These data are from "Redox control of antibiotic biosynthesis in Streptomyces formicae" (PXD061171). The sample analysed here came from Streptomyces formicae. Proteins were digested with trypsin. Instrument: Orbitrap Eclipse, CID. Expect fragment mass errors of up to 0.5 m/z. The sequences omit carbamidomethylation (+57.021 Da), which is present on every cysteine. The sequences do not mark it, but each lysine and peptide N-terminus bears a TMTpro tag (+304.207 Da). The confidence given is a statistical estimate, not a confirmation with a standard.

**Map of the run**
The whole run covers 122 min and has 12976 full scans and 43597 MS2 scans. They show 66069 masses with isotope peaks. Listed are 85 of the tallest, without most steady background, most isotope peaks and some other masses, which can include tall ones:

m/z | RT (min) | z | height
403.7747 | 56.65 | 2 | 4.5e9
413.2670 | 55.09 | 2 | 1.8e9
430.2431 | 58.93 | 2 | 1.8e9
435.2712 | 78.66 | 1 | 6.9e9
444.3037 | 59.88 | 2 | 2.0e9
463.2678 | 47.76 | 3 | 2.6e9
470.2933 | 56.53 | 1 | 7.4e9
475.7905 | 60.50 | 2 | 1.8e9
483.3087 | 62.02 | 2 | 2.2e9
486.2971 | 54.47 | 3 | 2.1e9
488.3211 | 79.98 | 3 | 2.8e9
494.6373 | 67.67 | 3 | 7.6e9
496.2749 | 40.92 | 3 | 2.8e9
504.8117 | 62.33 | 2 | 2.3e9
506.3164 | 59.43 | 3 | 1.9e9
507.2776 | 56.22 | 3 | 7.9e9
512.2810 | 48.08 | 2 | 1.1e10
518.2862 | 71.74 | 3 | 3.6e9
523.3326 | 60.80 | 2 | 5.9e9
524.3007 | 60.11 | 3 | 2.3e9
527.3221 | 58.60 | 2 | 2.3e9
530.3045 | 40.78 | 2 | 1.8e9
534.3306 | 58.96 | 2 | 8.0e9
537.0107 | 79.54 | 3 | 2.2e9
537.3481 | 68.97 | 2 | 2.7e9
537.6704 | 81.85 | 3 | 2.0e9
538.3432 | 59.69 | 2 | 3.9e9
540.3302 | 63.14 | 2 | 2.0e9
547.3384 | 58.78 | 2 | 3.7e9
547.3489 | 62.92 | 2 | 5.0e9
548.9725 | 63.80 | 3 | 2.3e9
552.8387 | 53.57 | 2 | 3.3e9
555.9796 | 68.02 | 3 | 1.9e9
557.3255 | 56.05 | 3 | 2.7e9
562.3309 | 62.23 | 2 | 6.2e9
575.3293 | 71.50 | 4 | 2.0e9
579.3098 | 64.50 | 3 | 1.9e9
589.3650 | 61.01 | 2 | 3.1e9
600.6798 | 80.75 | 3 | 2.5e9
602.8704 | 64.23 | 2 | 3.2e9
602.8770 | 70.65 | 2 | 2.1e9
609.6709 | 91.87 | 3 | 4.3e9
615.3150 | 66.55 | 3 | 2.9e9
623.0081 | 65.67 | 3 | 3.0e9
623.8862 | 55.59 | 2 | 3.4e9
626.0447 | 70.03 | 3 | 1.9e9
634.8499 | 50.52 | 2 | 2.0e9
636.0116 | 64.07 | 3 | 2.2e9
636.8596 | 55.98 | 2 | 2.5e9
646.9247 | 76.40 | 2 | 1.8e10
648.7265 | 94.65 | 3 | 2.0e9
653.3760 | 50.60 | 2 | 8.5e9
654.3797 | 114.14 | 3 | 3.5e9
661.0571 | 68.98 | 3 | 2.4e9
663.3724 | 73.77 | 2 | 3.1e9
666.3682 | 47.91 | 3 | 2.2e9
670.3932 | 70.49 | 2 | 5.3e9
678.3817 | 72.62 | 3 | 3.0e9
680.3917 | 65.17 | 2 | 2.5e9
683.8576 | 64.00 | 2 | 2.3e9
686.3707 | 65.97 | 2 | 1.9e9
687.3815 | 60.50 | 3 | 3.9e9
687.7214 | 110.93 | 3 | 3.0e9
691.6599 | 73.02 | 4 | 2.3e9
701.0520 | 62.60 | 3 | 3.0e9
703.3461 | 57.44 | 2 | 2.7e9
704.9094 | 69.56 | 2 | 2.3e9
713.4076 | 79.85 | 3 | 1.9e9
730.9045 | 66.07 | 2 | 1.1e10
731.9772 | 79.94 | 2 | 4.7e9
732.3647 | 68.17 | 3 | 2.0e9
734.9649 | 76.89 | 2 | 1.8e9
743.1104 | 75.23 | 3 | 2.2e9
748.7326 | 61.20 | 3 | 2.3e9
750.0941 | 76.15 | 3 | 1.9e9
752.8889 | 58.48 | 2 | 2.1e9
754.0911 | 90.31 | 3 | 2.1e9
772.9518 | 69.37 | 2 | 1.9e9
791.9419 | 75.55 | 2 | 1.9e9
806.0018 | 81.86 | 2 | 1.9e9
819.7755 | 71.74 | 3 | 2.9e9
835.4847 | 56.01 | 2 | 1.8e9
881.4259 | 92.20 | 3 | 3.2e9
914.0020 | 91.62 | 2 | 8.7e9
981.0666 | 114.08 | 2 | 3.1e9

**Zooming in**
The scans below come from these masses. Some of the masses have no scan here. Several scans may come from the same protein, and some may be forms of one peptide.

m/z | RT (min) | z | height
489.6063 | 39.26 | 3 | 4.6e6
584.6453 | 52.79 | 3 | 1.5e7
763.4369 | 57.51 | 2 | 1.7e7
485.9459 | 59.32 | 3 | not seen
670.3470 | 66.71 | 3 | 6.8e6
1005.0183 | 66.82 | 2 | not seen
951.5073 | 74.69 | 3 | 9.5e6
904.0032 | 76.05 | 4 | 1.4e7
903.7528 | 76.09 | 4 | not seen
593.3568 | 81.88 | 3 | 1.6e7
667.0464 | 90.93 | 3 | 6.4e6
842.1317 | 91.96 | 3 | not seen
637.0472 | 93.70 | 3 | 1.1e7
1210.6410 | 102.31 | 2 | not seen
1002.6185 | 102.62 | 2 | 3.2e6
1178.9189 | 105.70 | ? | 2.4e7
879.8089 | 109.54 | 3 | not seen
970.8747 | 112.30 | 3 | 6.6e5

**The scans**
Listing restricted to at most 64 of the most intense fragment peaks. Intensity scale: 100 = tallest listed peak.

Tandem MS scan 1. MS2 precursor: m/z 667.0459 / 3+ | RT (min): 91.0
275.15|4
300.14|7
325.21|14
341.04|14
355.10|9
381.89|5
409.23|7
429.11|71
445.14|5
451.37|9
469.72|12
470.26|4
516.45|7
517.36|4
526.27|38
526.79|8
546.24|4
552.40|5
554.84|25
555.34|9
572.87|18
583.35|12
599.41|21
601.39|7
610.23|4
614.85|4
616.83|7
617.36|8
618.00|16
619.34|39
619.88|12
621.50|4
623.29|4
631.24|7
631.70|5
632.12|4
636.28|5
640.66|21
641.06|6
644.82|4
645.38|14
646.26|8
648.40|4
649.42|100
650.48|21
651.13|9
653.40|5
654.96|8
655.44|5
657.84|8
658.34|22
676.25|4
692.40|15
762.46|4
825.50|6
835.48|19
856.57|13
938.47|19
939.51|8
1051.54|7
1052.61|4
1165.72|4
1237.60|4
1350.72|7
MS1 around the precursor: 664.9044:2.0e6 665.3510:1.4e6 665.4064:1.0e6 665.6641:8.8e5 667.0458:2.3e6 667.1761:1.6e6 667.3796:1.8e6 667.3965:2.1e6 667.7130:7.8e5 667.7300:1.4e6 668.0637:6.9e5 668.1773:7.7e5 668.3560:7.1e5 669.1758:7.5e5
Annotated peaks: 451.37 is y1, 552.40 is y2, 649.42 is y3, 325.21 is y3++, 762.46 is y4, 381.89 is y4++, 825.50 is b4, 938.47 is b5, 469.72 is b5++, 1051.54 is b6, 526.27 is b6++, 554.84 is b7++, 1237.60 is b8, 619.34 is b8++, 1350.72 is b9, 650.48 is y3 M+1, 939.51 is b5 M+1, 1052.61 is b6 M+1
First choice: EDFEILGELPTK
Assignment confidence: 0.99
Also possible: none
Source protein: Alanine--tRNA ligase (alaS, A0A291Q3J4)

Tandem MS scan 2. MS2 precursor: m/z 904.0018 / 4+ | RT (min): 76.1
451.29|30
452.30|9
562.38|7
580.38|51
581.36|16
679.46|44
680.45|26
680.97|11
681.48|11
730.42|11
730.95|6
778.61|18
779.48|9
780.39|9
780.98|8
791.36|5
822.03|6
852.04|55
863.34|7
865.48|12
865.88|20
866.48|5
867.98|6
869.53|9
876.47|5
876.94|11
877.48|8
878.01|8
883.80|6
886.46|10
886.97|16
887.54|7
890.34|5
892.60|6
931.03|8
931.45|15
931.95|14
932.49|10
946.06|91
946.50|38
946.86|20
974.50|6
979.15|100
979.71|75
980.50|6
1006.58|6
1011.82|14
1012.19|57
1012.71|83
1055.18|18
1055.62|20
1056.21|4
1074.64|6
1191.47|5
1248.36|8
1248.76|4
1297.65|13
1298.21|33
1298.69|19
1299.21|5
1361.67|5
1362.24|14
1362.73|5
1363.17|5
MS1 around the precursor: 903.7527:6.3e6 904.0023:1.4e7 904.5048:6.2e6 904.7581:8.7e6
Annotated peaks: 451.29 is y1, 580.38 is y2, 679.46 is y3, 778.61 is y4, 876.47 is y13++, 931.45 is b18++, 979.71 is b19++, 1297.65 is b25++, 562.38 is y2-H2O, 886.46 is b17-H2O++, 452.30 is y1 M+1, 581.36 is y2 M+1, 779.48 is y4 M+1
First choice: AGPTASGSQAGGIVTTEAPVHVSNVQLVVEK as its M+1 isotope
Assignment confidence: 0.25
Also possible: AGPTASGSQ(+0.98)AGGIVTTEAPVHVSNVQLVVEK (confidence 0.15); AGPTASGSQAGGIVTTEAPVHVSN(+0.98)VQLVVEK (confidence 0.10); something else (confidence 0.50)
Source protein: Large ribosomal subunit protein uL24 (rplX, A0A291QEB9), if the peptide is right

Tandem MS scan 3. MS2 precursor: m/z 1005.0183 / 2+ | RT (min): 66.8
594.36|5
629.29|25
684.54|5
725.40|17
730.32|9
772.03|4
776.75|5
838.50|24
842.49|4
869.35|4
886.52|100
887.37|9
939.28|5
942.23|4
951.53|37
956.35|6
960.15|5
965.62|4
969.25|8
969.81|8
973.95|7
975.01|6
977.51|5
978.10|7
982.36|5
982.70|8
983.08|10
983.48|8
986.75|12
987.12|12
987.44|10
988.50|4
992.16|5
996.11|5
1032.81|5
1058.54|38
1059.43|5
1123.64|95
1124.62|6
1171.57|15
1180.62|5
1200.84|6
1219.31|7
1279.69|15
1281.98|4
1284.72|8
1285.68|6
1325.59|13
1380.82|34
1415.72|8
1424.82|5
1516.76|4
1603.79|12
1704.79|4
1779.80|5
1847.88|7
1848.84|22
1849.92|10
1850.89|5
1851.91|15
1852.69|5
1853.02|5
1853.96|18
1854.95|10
Annotated peaks: 629.29 is y6, 730.32 is y7, 886.52 is y9, 1058.54 is y11, 1171.57 is y12, 1284.72 is y13, 1415.72 is y14, 1603.79 is y16, 594.36 is b3, 725.40 is b4, 838.50 is b5, 951.53 is b6, 1123.64 is b8, 1180.62 is b9, 1279.69 is b10, 1380.82 is b11, 869.35 is y9-NH3, 996.11 is precursor-H2O++, 887.37 is y9 M+1, 1059.43 is y11 M+1, 1124.62 is b8 M+1, 1285.68 is y13 M+1
First choice: TSTMLIGDGVTPGNEGR
Assignment confidence: 0.99
Also possible: none
Source protein: Alanine--tRNA ligase (alaS, A0A291Q3J4)

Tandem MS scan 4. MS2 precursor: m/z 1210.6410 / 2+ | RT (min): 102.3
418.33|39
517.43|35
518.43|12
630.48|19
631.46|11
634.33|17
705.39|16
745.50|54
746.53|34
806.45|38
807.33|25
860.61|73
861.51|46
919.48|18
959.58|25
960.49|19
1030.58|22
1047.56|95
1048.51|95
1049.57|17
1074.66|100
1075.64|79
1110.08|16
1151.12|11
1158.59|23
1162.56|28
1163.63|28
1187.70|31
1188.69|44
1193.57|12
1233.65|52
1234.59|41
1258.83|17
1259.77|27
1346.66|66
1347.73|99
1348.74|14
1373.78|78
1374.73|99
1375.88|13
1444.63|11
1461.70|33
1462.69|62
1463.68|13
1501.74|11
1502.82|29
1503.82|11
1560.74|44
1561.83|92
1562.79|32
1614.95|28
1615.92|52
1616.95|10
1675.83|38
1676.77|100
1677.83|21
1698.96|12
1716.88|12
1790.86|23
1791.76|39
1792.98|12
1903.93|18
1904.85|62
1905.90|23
Annotated peaks: 634.33 is y5, 705.39 is y6, 806.45 is y7, 919.48 is y8, 1047.56 is y9, 1162.56 is y10, 1233.65 is y11, 1346.66 is y12, 1461.70 is y13, 1560.74 is y14, 1675.83 is y15, 1790.86 is y16, 1903.93 is y17, 418.33 is b1, 517.43 is b2, 630.48 is b3, 745.50 is b4, 860.61 is b5, 959.58 is b6, 1074.66 is b7, 1187.70 is b8, 1258.83 is b9, 1373.78 is b10, 1501.74 is b11, 1614.95 is b12, 1030.58 is y9-NH3, 1444.63 is y13-NH3, 1698.96 is b13-NH3, 518.43 is b2 M+1, 746.53 is b4 M+1, 807.33 is y7 M+1, 861.51 is b5 M+1, 960.49 is b6 M+1, 1075.64 is b7 M+1, 1234.59 is y11 M+1
First choice: LVLDDVDIADQITACIDAR
Assignment confidence: 0.99
Also possible: none
Source protein: histidine kinase (KY5_5035c, A0A291QF18)

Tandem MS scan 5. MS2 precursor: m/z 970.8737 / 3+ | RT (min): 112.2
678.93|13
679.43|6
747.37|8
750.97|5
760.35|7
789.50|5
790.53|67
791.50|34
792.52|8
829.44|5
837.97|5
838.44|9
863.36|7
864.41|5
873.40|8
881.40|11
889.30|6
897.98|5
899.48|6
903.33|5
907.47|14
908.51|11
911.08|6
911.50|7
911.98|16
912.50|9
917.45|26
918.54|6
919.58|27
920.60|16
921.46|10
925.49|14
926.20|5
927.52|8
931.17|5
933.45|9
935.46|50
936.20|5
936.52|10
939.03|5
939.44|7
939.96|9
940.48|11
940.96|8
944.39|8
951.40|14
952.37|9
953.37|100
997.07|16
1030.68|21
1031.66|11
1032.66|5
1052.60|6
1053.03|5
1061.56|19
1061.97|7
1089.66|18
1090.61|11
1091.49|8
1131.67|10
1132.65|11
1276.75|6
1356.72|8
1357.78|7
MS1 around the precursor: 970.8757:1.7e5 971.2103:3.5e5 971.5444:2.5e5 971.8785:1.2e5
Annotated peaks: 790.53 is y4, 919.58 is y5, 1089.66 is y7, 917.45 is b5, 1030.68 is b6, 1131.67 is b7, 838.44 is b14++, 911.98 is b15++, 939.96 is b16++, 1061.56 is b18++, 1276.75 is y9-NH3, 1356.72 is b10-H2O, 791.50 is y4 M+1, 918.54 is b5 M+1, 920.60 is y5 M+1, 1031.66 is b6 M+1, 1090.61 is y7 M+1, 1357.78 is b10-H2O M+1
First choice: LAWELLTGSVADGGFGLEPEKL
Assignment confidence: 0.90
Also possible: none
Source protein: Alanine--tRNA ligase (alaS, A0A291Q3J4)

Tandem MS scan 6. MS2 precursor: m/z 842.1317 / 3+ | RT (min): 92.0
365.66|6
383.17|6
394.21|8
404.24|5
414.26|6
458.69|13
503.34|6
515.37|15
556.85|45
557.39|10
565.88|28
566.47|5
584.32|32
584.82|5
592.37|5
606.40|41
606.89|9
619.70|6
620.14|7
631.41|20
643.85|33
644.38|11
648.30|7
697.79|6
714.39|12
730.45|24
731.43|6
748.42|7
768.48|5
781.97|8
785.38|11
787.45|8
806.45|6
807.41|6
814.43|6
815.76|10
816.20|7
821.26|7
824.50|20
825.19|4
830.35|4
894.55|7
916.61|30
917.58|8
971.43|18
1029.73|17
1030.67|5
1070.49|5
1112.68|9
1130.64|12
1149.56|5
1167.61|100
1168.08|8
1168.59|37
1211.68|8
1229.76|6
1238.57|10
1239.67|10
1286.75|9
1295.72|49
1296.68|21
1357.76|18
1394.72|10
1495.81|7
Annotated peaks: 714.39 is y6, 785.38 is y7, 971.43 is y8, 1070.49 is y9, 1167.61 is y10, 584.32 is y10++, 1238.57 is y11, 619.70 is y11++, 1295.72 is y12, 648.30 is y12++, 1394.72 is y13, 697.79 is y13++, 1495.81 is y14, 748.42 is y14++, 404.24 is b1, 503.34 is b2, 631.41 is b3, 730.45 is b4, 787.45 is b5, 394.21 is b5++, 916.61 is b6, 1029.73 is b7, 515.37 is b7++, 1130.64 is b8, 565.88 is b8++, 1229.76 is b9, 1286.75 is b10, 643.85 is b10++, 1357.76 is b11, 1149.56 is y10-H2O, 1112.68 is b8-H2O, 1211.68 is b9-H2O, 731.43 is b4 M+1, 917.58 is b6 M+1, 1030.67 is b7 M+1, 1239.67 is y11 M+1, 1296.68 is y12 M+1
First choice: VVQVGEITVGAPVWASIDSHR
Assignment confidence: 0.99
Also possible: none
Source protein: Alanine--tRNA ligase (alaS, A0A291Q3J4)

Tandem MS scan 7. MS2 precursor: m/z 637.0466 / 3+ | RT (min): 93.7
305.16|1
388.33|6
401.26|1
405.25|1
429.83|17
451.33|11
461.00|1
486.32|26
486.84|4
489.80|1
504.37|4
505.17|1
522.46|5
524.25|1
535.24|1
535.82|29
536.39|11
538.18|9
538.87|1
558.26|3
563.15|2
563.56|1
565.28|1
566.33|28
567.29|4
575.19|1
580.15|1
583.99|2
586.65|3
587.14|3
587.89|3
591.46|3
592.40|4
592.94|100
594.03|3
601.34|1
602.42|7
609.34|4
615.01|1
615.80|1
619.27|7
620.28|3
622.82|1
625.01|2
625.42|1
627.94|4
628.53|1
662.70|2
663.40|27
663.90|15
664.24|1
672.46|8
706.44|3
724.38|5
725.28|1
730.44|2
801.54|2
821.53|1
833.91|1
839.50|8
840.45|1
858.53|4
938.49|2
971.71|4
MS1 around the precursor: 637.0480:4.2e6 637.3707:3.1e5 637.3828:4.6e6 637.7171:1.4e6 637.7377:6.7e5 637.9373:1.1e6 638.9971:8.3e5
Annotated peaks: 566.33 is y2, 724.38 is y4, 839.50 is y5, 801.54 is b6, 858.53 is b7, 429.83 is b7++, 971.71 is b8, 486.32 is b8++, 535.82 is b9++, 672.46 is b12++, 706.44 is y4-H2O, 627.94 is b11-H2O++, 663.40 is b12-H2O++, 592.94 is b10++ or b13+++, 567.29 is y2 M+1, 725.28 is y4 M+1, 840.45 is y5 M+1
First choice: VLAAAAGLVDSAKD
Assignment confidence: 0.90
Also possible: none
Source protein: Alanine--tRNA ligase (alaS, A0A291Q3J4)

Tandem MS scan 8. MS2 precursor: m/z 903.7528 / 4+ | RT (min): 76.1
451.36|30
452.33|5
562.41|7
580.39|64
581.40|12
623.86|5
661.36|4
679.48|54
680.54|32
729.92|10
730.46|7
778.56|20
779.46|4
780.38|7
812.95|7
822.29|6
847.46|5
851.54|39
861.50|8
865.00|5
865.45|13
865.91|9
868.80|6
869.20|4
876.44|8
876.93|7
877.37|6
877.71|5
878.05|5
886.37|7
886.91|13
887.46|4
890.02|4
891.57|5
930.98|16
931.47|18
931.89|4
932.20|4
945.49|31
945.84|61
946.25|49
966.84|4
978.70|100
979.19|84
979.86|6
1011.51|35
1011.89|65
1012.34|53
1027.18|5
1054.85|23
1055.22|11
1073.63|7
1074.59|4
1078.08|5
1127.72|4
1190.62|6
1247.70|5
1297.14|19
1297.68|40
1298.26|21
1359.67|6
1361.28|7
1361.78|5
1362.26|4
Annotated peaks: 451.36 is y1, 580.39 is y2, 679.48 is y3, 778.56 is y4, 891.57 is y5, 876.44 is y13++, 1027.18 is y16++, 851.54 is y22+++, 1359.67 is b13, 729.92 is b14++, 931.47 is b18++, 1190.62 is b23++, 1247.70 is b24++, 1297.14 is b25++, 1361.28 is b26++, 562.41 is y2-H2O, 661.36 is y3-H2O, 886.91 is b17-H2O++ or b17-NH3++, 452.33 is y1 M+1, 581.40 is y2 M+1, 779.46 is y4 M+1
First choice: AGPTASGSQAGGIVTTEAPVHVSNVQLVVEK
Assignment confidence: 0.90
Also possible: none
Source protein: Large ribosomal subunit protein uL24 (rplX, A0A291QEB9)

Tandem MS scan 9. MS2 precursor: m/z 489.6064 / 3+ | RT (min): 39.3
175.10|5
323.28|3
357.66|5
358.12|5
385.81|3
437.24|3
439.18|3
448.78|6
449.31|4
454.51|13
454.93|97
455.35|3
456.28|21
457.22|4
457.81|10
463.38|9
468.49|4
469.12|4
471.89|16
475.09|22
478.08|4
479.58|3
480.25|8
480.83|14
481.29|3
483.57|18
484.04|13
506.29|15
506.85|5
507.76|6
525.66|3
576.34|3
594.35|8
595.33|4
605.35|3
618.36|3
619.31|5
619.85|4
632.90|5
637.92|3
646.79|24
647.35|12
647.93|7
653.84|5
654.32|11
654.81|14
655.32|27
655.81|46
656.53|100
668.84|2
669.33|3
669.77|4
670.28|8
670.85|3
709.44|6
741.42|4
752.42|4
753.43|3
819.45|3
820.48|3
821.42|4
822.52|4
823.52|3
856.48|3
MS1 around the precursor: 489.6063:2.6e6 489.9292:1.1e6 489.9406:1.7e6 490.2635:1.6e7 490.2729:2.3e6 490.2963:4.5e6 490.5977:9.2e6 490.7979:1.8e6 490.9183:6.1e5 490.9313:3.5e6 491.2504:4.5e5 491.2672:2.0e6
Annotated peaks: no ion series assigned
First choice: unknown

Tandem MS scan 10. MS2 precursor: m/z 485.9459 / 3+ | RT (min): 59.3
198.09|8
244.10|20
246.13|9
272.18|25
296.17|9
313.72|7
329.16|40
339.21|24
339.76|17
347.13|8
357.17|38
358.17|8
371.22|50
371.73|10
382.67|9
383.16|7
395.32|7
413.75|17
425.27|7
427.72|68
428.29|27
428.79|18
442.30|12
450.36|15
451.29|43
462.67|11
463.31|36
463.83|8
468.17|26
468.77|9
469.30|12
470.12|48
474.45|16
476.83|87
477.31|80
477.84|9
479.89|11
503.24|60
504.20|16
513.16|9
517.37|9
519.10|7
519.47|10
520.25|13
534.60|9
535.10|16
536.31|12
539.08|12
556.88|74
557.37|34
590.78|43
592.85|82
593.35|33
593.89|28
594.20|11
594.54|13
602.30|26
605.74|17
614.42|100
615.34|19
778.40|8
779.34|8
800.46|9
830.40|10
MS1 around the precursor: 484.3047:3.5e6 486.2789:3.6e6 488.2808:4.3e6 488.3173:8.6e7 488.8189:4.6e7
Annotated peaks: 246.13 is y2, 503.24 is y5, 602.30 is y6, 830.40 is y8, 442.30 is b1, 513.16 is b2, 313.72 is b3++, 371.22 is b4++, 427.72 is b5++, 477.31 is b6++, 605.74 is b9++, 504.20 is y5 M+1
First choice: HALDLVGAEAR
Assignment confidence: 0.99
Also possible: none
Source protein: N-formylglutamate deformylase (KY5_7528c, A0A291QM05)

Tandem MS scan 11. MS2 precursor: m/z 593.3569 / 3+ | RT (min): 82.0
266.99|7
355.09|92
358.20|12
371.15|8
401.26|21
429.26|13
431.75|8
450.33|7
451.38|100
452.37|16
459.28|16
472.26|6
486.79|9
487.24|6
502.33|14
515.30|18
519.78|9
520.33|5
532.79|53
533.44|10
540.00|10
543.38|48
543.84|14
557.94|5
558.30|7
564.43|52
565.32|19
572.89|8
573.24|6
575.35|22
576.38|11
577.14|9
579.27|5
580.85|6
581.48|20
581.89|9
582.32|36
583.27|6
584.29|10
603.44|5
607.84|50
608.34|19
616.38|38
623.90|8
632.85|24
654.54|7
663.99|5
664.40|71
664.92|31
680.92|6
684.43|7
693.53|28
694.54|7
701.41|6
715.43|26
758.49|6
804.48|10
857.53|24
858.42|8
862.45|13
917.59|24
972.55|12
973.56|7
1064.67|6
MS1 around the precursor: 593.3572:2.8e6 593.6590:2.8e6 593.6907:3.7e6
Annotated peaks: 451.38 is y1, 564.43 is y2, 693.53 is y3, 533.44 is b2, 701.41 is b4, 758.49 is b5, 857.53 is b6, 429.26 is b6++, 972.55 is b7, 486.79 is b7++, 543.38 is b8++, 607.84 is b9++, 664.40 is b10++, 515.30 is b2-H2O, 452.37 is y1 M+1, 565.32 is y2 M+1, 694.54 is y3 M+1, 858.42 is b6 M+1, 973.56 is b7 M+1
First choice: DLPAGVDIEIK
Assignment confidence: 0.99
Also possible: none
Source protein: 30S ribosomal protein S10 (rpsJ, A0ABY3WJH0)

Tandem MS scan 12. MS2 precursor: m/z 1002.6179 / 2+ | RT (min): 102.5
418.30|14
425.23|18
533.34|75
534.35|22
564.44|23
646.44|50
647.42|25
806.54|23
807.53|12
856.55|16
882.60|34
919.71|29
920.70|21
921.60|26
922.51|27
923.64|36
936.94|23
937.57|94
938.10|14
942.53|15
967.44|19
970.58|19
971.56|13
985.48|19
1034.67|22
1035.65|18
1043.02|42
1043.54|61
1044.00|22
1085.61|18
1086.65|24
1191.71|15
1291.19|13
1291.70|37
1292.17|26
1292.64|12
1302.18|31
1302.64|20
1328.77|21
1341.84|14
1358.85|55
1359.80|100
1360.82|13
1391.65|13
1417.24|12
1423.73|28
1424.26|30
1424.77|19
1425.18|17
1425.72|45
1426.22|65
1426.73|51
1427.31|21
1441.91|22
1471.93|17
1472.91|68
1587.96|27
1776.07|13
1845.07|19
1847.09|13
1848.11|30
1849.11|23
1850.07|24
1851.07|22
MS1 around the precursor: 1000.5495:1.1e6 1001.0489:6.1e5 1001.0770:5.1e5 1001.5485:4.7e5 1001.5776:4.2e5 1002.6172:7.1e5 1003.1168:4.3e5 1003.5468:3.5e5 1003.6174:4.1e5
Annotated peaks: 564.44 is y2, 806.54 is y4, 919.71 is y5, 1034.67 is y6, 1358.85 is y10, 1471.93 is y11, 418.30 is b1, 533.34 is b2, 646.44 is b3, 970.58 is b7, 1085.61 is b8, 1341.84 is y10-NH3, 534.35 is b2 M+1, 647.42 is b3 M+1, 807.53 is y4 M+1, 920.70 is y5 M+1, 971.56 is b7 M+1, 1035.65 is y6 M+1
First choice: LDLPAGVDIEIKL
Assignment confidence: 0.99
Also possible: none
Source protein: 30S ribosomal protein S10 (rpsJ, A0ABY3WJH0)

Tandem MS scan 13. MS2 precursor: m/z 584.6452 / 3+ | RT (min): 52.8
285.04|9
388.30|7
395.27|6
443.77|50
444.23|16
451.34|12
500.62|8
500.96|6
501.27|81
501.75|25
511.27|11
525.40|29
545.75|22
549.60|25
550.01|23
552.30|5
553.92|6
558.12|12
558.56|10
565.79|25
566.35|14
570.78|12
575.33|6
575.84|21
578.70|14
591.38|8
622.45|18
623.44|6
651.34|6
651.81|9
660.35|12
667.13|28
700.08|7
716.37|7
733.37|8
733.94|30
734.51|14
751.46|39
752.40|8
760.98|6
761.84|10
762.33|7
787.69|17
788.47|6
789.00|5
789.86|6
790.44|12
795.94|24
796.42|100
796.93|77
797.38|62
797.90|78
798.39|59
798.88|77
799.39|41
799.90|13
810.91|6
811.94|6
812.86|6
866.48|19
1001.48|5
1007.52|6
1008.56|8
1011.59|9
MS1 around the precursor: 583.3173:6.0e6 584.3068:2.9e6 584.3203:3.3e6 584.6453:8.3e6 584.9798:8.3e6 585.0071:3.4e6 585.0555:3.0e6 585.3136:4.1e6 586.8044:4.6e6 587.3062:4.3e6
Annotated peaks: 451.34 is y1, 622.45 is y3, 751.46 is y4, 866.48 is y5, 443.77 is b4++, 1001.48 is b5, 501.27 is b5++, 565.79 is b6++, 651.81 is b8++, 578.70 is precursor-H2O+++, 623.44 is y3 M+1, 752.40 is y4 M+1
First choice: YRFDDEGNK
Assignment confidence: 0.98
Also possible: none
Source protein: Large ribosomal subunit protein uL24 (rplX, A0A291QEB9)

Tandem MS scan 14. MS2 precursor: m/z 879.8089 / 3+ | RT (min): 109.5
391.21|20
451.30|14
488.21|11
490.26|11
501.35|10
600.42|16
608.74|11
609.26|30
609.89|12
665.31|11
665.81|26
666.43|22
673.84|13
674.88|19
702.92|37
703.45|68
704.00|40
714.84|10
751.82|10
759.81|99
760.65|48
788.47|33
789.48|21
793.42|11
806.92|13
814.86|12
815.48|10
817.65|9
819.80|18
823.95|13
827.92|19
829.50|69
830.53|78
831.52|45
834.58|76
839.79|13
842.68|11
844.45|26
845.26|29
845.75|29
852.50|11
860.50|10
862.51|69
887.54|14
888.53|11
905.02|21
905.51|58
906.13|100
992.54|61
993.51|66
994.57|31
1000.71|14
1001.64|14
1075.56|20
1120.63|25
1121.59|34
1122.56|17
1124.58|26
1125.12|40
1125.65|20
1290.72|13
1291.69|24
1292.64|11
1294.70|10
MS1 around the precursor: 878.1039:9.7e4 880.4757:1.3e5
Annotated peaks: 391.21 is y3, 490.26 is y4, 829.50 is y7, 992.54 is y8, 1120.63 is y9, 1290.72 is y11, 819.80 is y14++, 788.47 is b5, 887.54 is b6, 1000.71 is b7, 702.92 is b11++, 759.81 is b12++, 823.95 is b13++, 905.02 is b14++, 1124.58 is b18++, 789.48 is b5 M+1
First choice: DLVGVVIDTMGLQYPELVTDR
Assignment confidence: 0.90
Also possible: none
Source protein: Alanine--tRNA ligase (alaS, A0A291Q3J4)

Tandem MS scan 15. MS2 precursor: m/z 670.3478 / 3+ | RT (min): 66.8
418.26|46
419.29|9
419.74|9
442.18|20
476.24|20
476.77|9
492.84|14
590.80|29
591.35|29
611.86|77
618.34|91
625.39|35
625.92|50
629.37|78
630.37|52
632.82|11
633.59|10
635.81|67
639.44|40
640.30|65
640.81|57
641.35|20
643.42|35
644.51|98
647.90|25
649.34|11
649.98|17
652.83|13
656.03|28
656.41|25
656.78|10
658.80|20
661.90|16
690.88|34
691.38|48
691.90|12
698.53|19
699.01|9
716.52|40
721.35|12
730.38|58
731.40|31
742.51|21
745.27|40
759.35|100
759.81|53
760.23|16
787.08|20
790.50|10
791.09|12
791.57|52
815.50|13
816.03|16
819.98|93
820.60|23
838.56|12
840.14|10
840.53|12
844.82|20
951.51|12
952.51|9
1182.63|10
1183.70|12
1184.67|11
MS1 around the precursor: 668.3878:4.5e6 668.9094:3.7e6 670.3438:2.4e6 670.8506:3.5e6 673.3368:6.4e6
Same neutral mass as scan 3, in a different charge state and at about the same time. Shared peaks include scan 3's b5, b6, y6 and y7.
Annotated peaks: 629.37 is y6, 730.38 is y7, 838.56 is b5, 951.51 is b6, 590.80 is b9++, 640.30 is b10++, 690.88 is b11++, 816.03 is b14-H2O++, 731.40 is y7 M+1, 952.51 is b6 M+1
First choice: TSTMLIGDGVTPGNEGR
Assignment confidence: 0.90
Also possible: none
Source protein: Alanine--tRNA ligase (alaS, A0A291Q3J4)

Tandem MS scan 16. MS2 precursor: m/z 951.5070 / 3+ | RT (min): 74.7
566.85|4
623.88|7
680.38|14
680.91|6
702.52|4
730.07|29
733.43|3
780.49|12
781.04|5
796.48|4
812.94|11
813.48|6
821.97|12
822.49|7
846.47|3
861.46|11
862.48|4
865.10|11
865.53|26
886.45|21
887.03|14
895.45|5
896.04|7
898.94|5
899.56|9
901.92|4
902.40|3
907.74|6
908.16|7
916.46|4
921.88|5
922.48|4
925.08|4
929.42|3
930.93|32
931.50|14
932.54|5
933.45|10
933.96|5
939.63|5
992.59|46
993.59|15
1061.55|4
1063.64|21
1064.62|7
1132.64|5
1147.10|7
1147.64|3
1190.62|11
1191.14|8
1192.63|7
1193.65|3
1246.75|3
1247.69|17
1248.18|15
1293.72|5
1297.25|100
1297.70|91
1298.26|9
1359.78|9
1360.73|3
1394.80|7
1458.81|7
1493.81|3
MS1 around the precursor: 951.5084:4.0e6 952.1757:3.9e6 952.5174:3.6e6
Relative to scan 8, this peptide measures about 759.48 Da lighter. Recurring here: that scan's b13, b14++, b23++, b24++ and b25++.
Annotated peaks: 796.48 is y7, 992.59 is y9, 1063.64 is y10, 1192.63 is y11, 1293.72 is y12, 1394.80 is y13, 1493.81 is y14, 861.46 is y17++, 702.52 is b5, 846.47 is b7, 933.45 is b8, 1061.55 is b9, 1132.64 is b10, 1246.75 is b12, 1359.78 is b13, 680.38 is b13++, 1458.81 is b14, 730.07 is b14++, 780.49 is b15++, 930.93 is b18++, 1147.10 is b22++, 1190.62 is b23++, 1247.69 is b24++, 1297.25 is b25++, 821.97 is b16-H2O++, 886.45 is b17-H2O++, 993.59 is y9 M+1, 1064.62 is y10 M+1, 1193.65 is y11 M+1, 1360.73 is b13 M+1
First choice: AGPTASGSQAGGIVTTEAPVHVSNVQL
Assignment confidence: 0.99
Also possible: none
Source protein: Large ribosomal subunit protein uL24 (rplX, A0A291QEB9)

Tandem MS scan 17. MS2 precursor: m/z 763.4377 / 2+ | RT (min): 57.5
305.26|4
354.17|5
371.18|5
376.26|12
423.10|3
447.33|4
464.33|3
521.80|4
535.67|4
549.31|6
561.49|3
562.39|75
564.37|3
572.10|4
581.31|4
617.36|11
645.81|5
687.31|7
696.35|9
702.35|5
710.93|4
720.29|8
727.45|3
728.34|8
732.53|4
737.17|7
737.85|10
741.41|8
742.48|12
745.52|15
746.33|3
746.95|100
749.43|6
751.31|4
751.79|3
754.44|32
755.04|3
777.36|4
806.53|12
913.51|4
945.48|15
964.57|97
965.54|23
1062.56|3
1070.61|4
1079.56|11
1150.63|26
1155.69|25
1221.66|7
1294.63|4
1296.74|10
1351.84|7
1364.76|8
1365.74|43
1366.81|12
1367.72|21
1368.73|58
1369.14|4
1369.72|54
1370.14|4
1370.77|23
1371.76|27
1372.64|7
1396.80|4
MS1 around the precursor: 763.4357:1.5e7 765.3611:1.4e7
Annotated peaks: 371.18 is y3, 581.31 is y5, 806.53 is y8, 964.57 is y10, 1079.56 is y11, 1150.63 is y12, 376.26 is b1, 447.33 is b2, 562.39 is b3, 720.29 is b5, 777.36 is b6, 945.48 is b8, 1155.69 is b10, 1351.84 is b12, 354.17 is y3-NH3, 564.37 is y5-NH3, 732.53 is y7-NH3, 1062.56 is y11-NH3, 702.35 is b5-H2O, 754.44 is precursor-H2O++, 965.54 is y10 M+1
First choice: AADGTGPAPLPVR
Assignment confidence: 0.99
Also possible: none
Source protein: histidine kinase (KY5_7160, A0A291QKT2)

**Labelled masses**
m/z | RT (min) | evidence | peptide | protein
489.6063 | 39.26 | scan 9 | not assigned | -
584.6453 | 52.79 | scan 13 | YRFDDEGNK | rplX
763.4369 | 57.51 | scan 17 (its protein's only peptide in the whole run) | AADGTGPAPLPVR | histidine kinase (A0A291QKT2) (rests on one peptide)
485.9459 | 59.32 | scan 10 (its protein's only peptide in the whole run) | HALDLVGAEAR | N-formylglutamate deformylase (A0A291QM05) (rests on one peptide)
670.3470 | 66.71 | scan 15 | TSTMLIGDGVTPGNEGR | alaS
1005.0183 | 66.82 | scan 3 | TSTMLIGDGVTPGNEGR | alaS
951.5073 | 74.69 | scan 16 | AGPTASGSQAGGIVTTEAPVHVSNVQL | rplX
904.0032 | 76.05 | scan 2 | AGPTASGSQAGGIVTTEAPVHVSNVQLVVEK as its M+1 isotope (only a guess) | rplX, if the peptide is right
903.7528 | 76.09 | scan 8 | AGPTASGSQAGGIVTTEAPVHVSNVQLVVEK | rplX
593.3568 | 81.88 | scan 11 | DLPAGVDIEIK | rpsJ
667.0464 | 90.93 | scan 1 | EDFEILGELPTK | alaS
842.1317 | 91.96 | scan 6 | VVQVGEITVGAPVWASIDSHR | alaS
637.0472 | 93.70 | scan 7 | VLAAAAGLVDSAKD | alaS
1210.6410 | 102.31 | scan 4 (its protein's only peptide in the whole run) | LVLDDVDIADQITACIDAR | histidine kinase (A0A291QF18) (rests on one peptide)
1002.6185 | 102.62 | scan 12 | LDLPAGVDIEIKL | rpsJ
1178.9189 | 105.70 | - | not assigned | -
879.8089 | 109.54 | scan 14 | DLVGVVIDTMGLQYPELVTDR | alaS
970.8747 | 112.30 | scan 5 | LAWELLTGSVADGGFGLEPEKL | alaS

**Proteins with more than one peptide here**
- Scans 1, 3, 5, 6, 7, 14 and 15: 6 peptides of Alanine--tRNA ligase (alaS, A0A291Q3J4). These scans cover residues 103-124, 215-226, 287-303, 330-350, 545-565 and 763-776 of its 889 residues.
- Scans 8, 13 and 16: 3 peptides of Large ribosomal subunit protein uL24 (rplX, A0A291QEB9). These scans cover residues 47-77 and 88-96 of its 107 residues. Scan 2 may belong here too.
- Scans 11 and 12: 2 peptides of 30S ribosomal protein S10 (rpsJ, A0ABY3WJH0). These scans cover residues 90-102 of its 102 residues.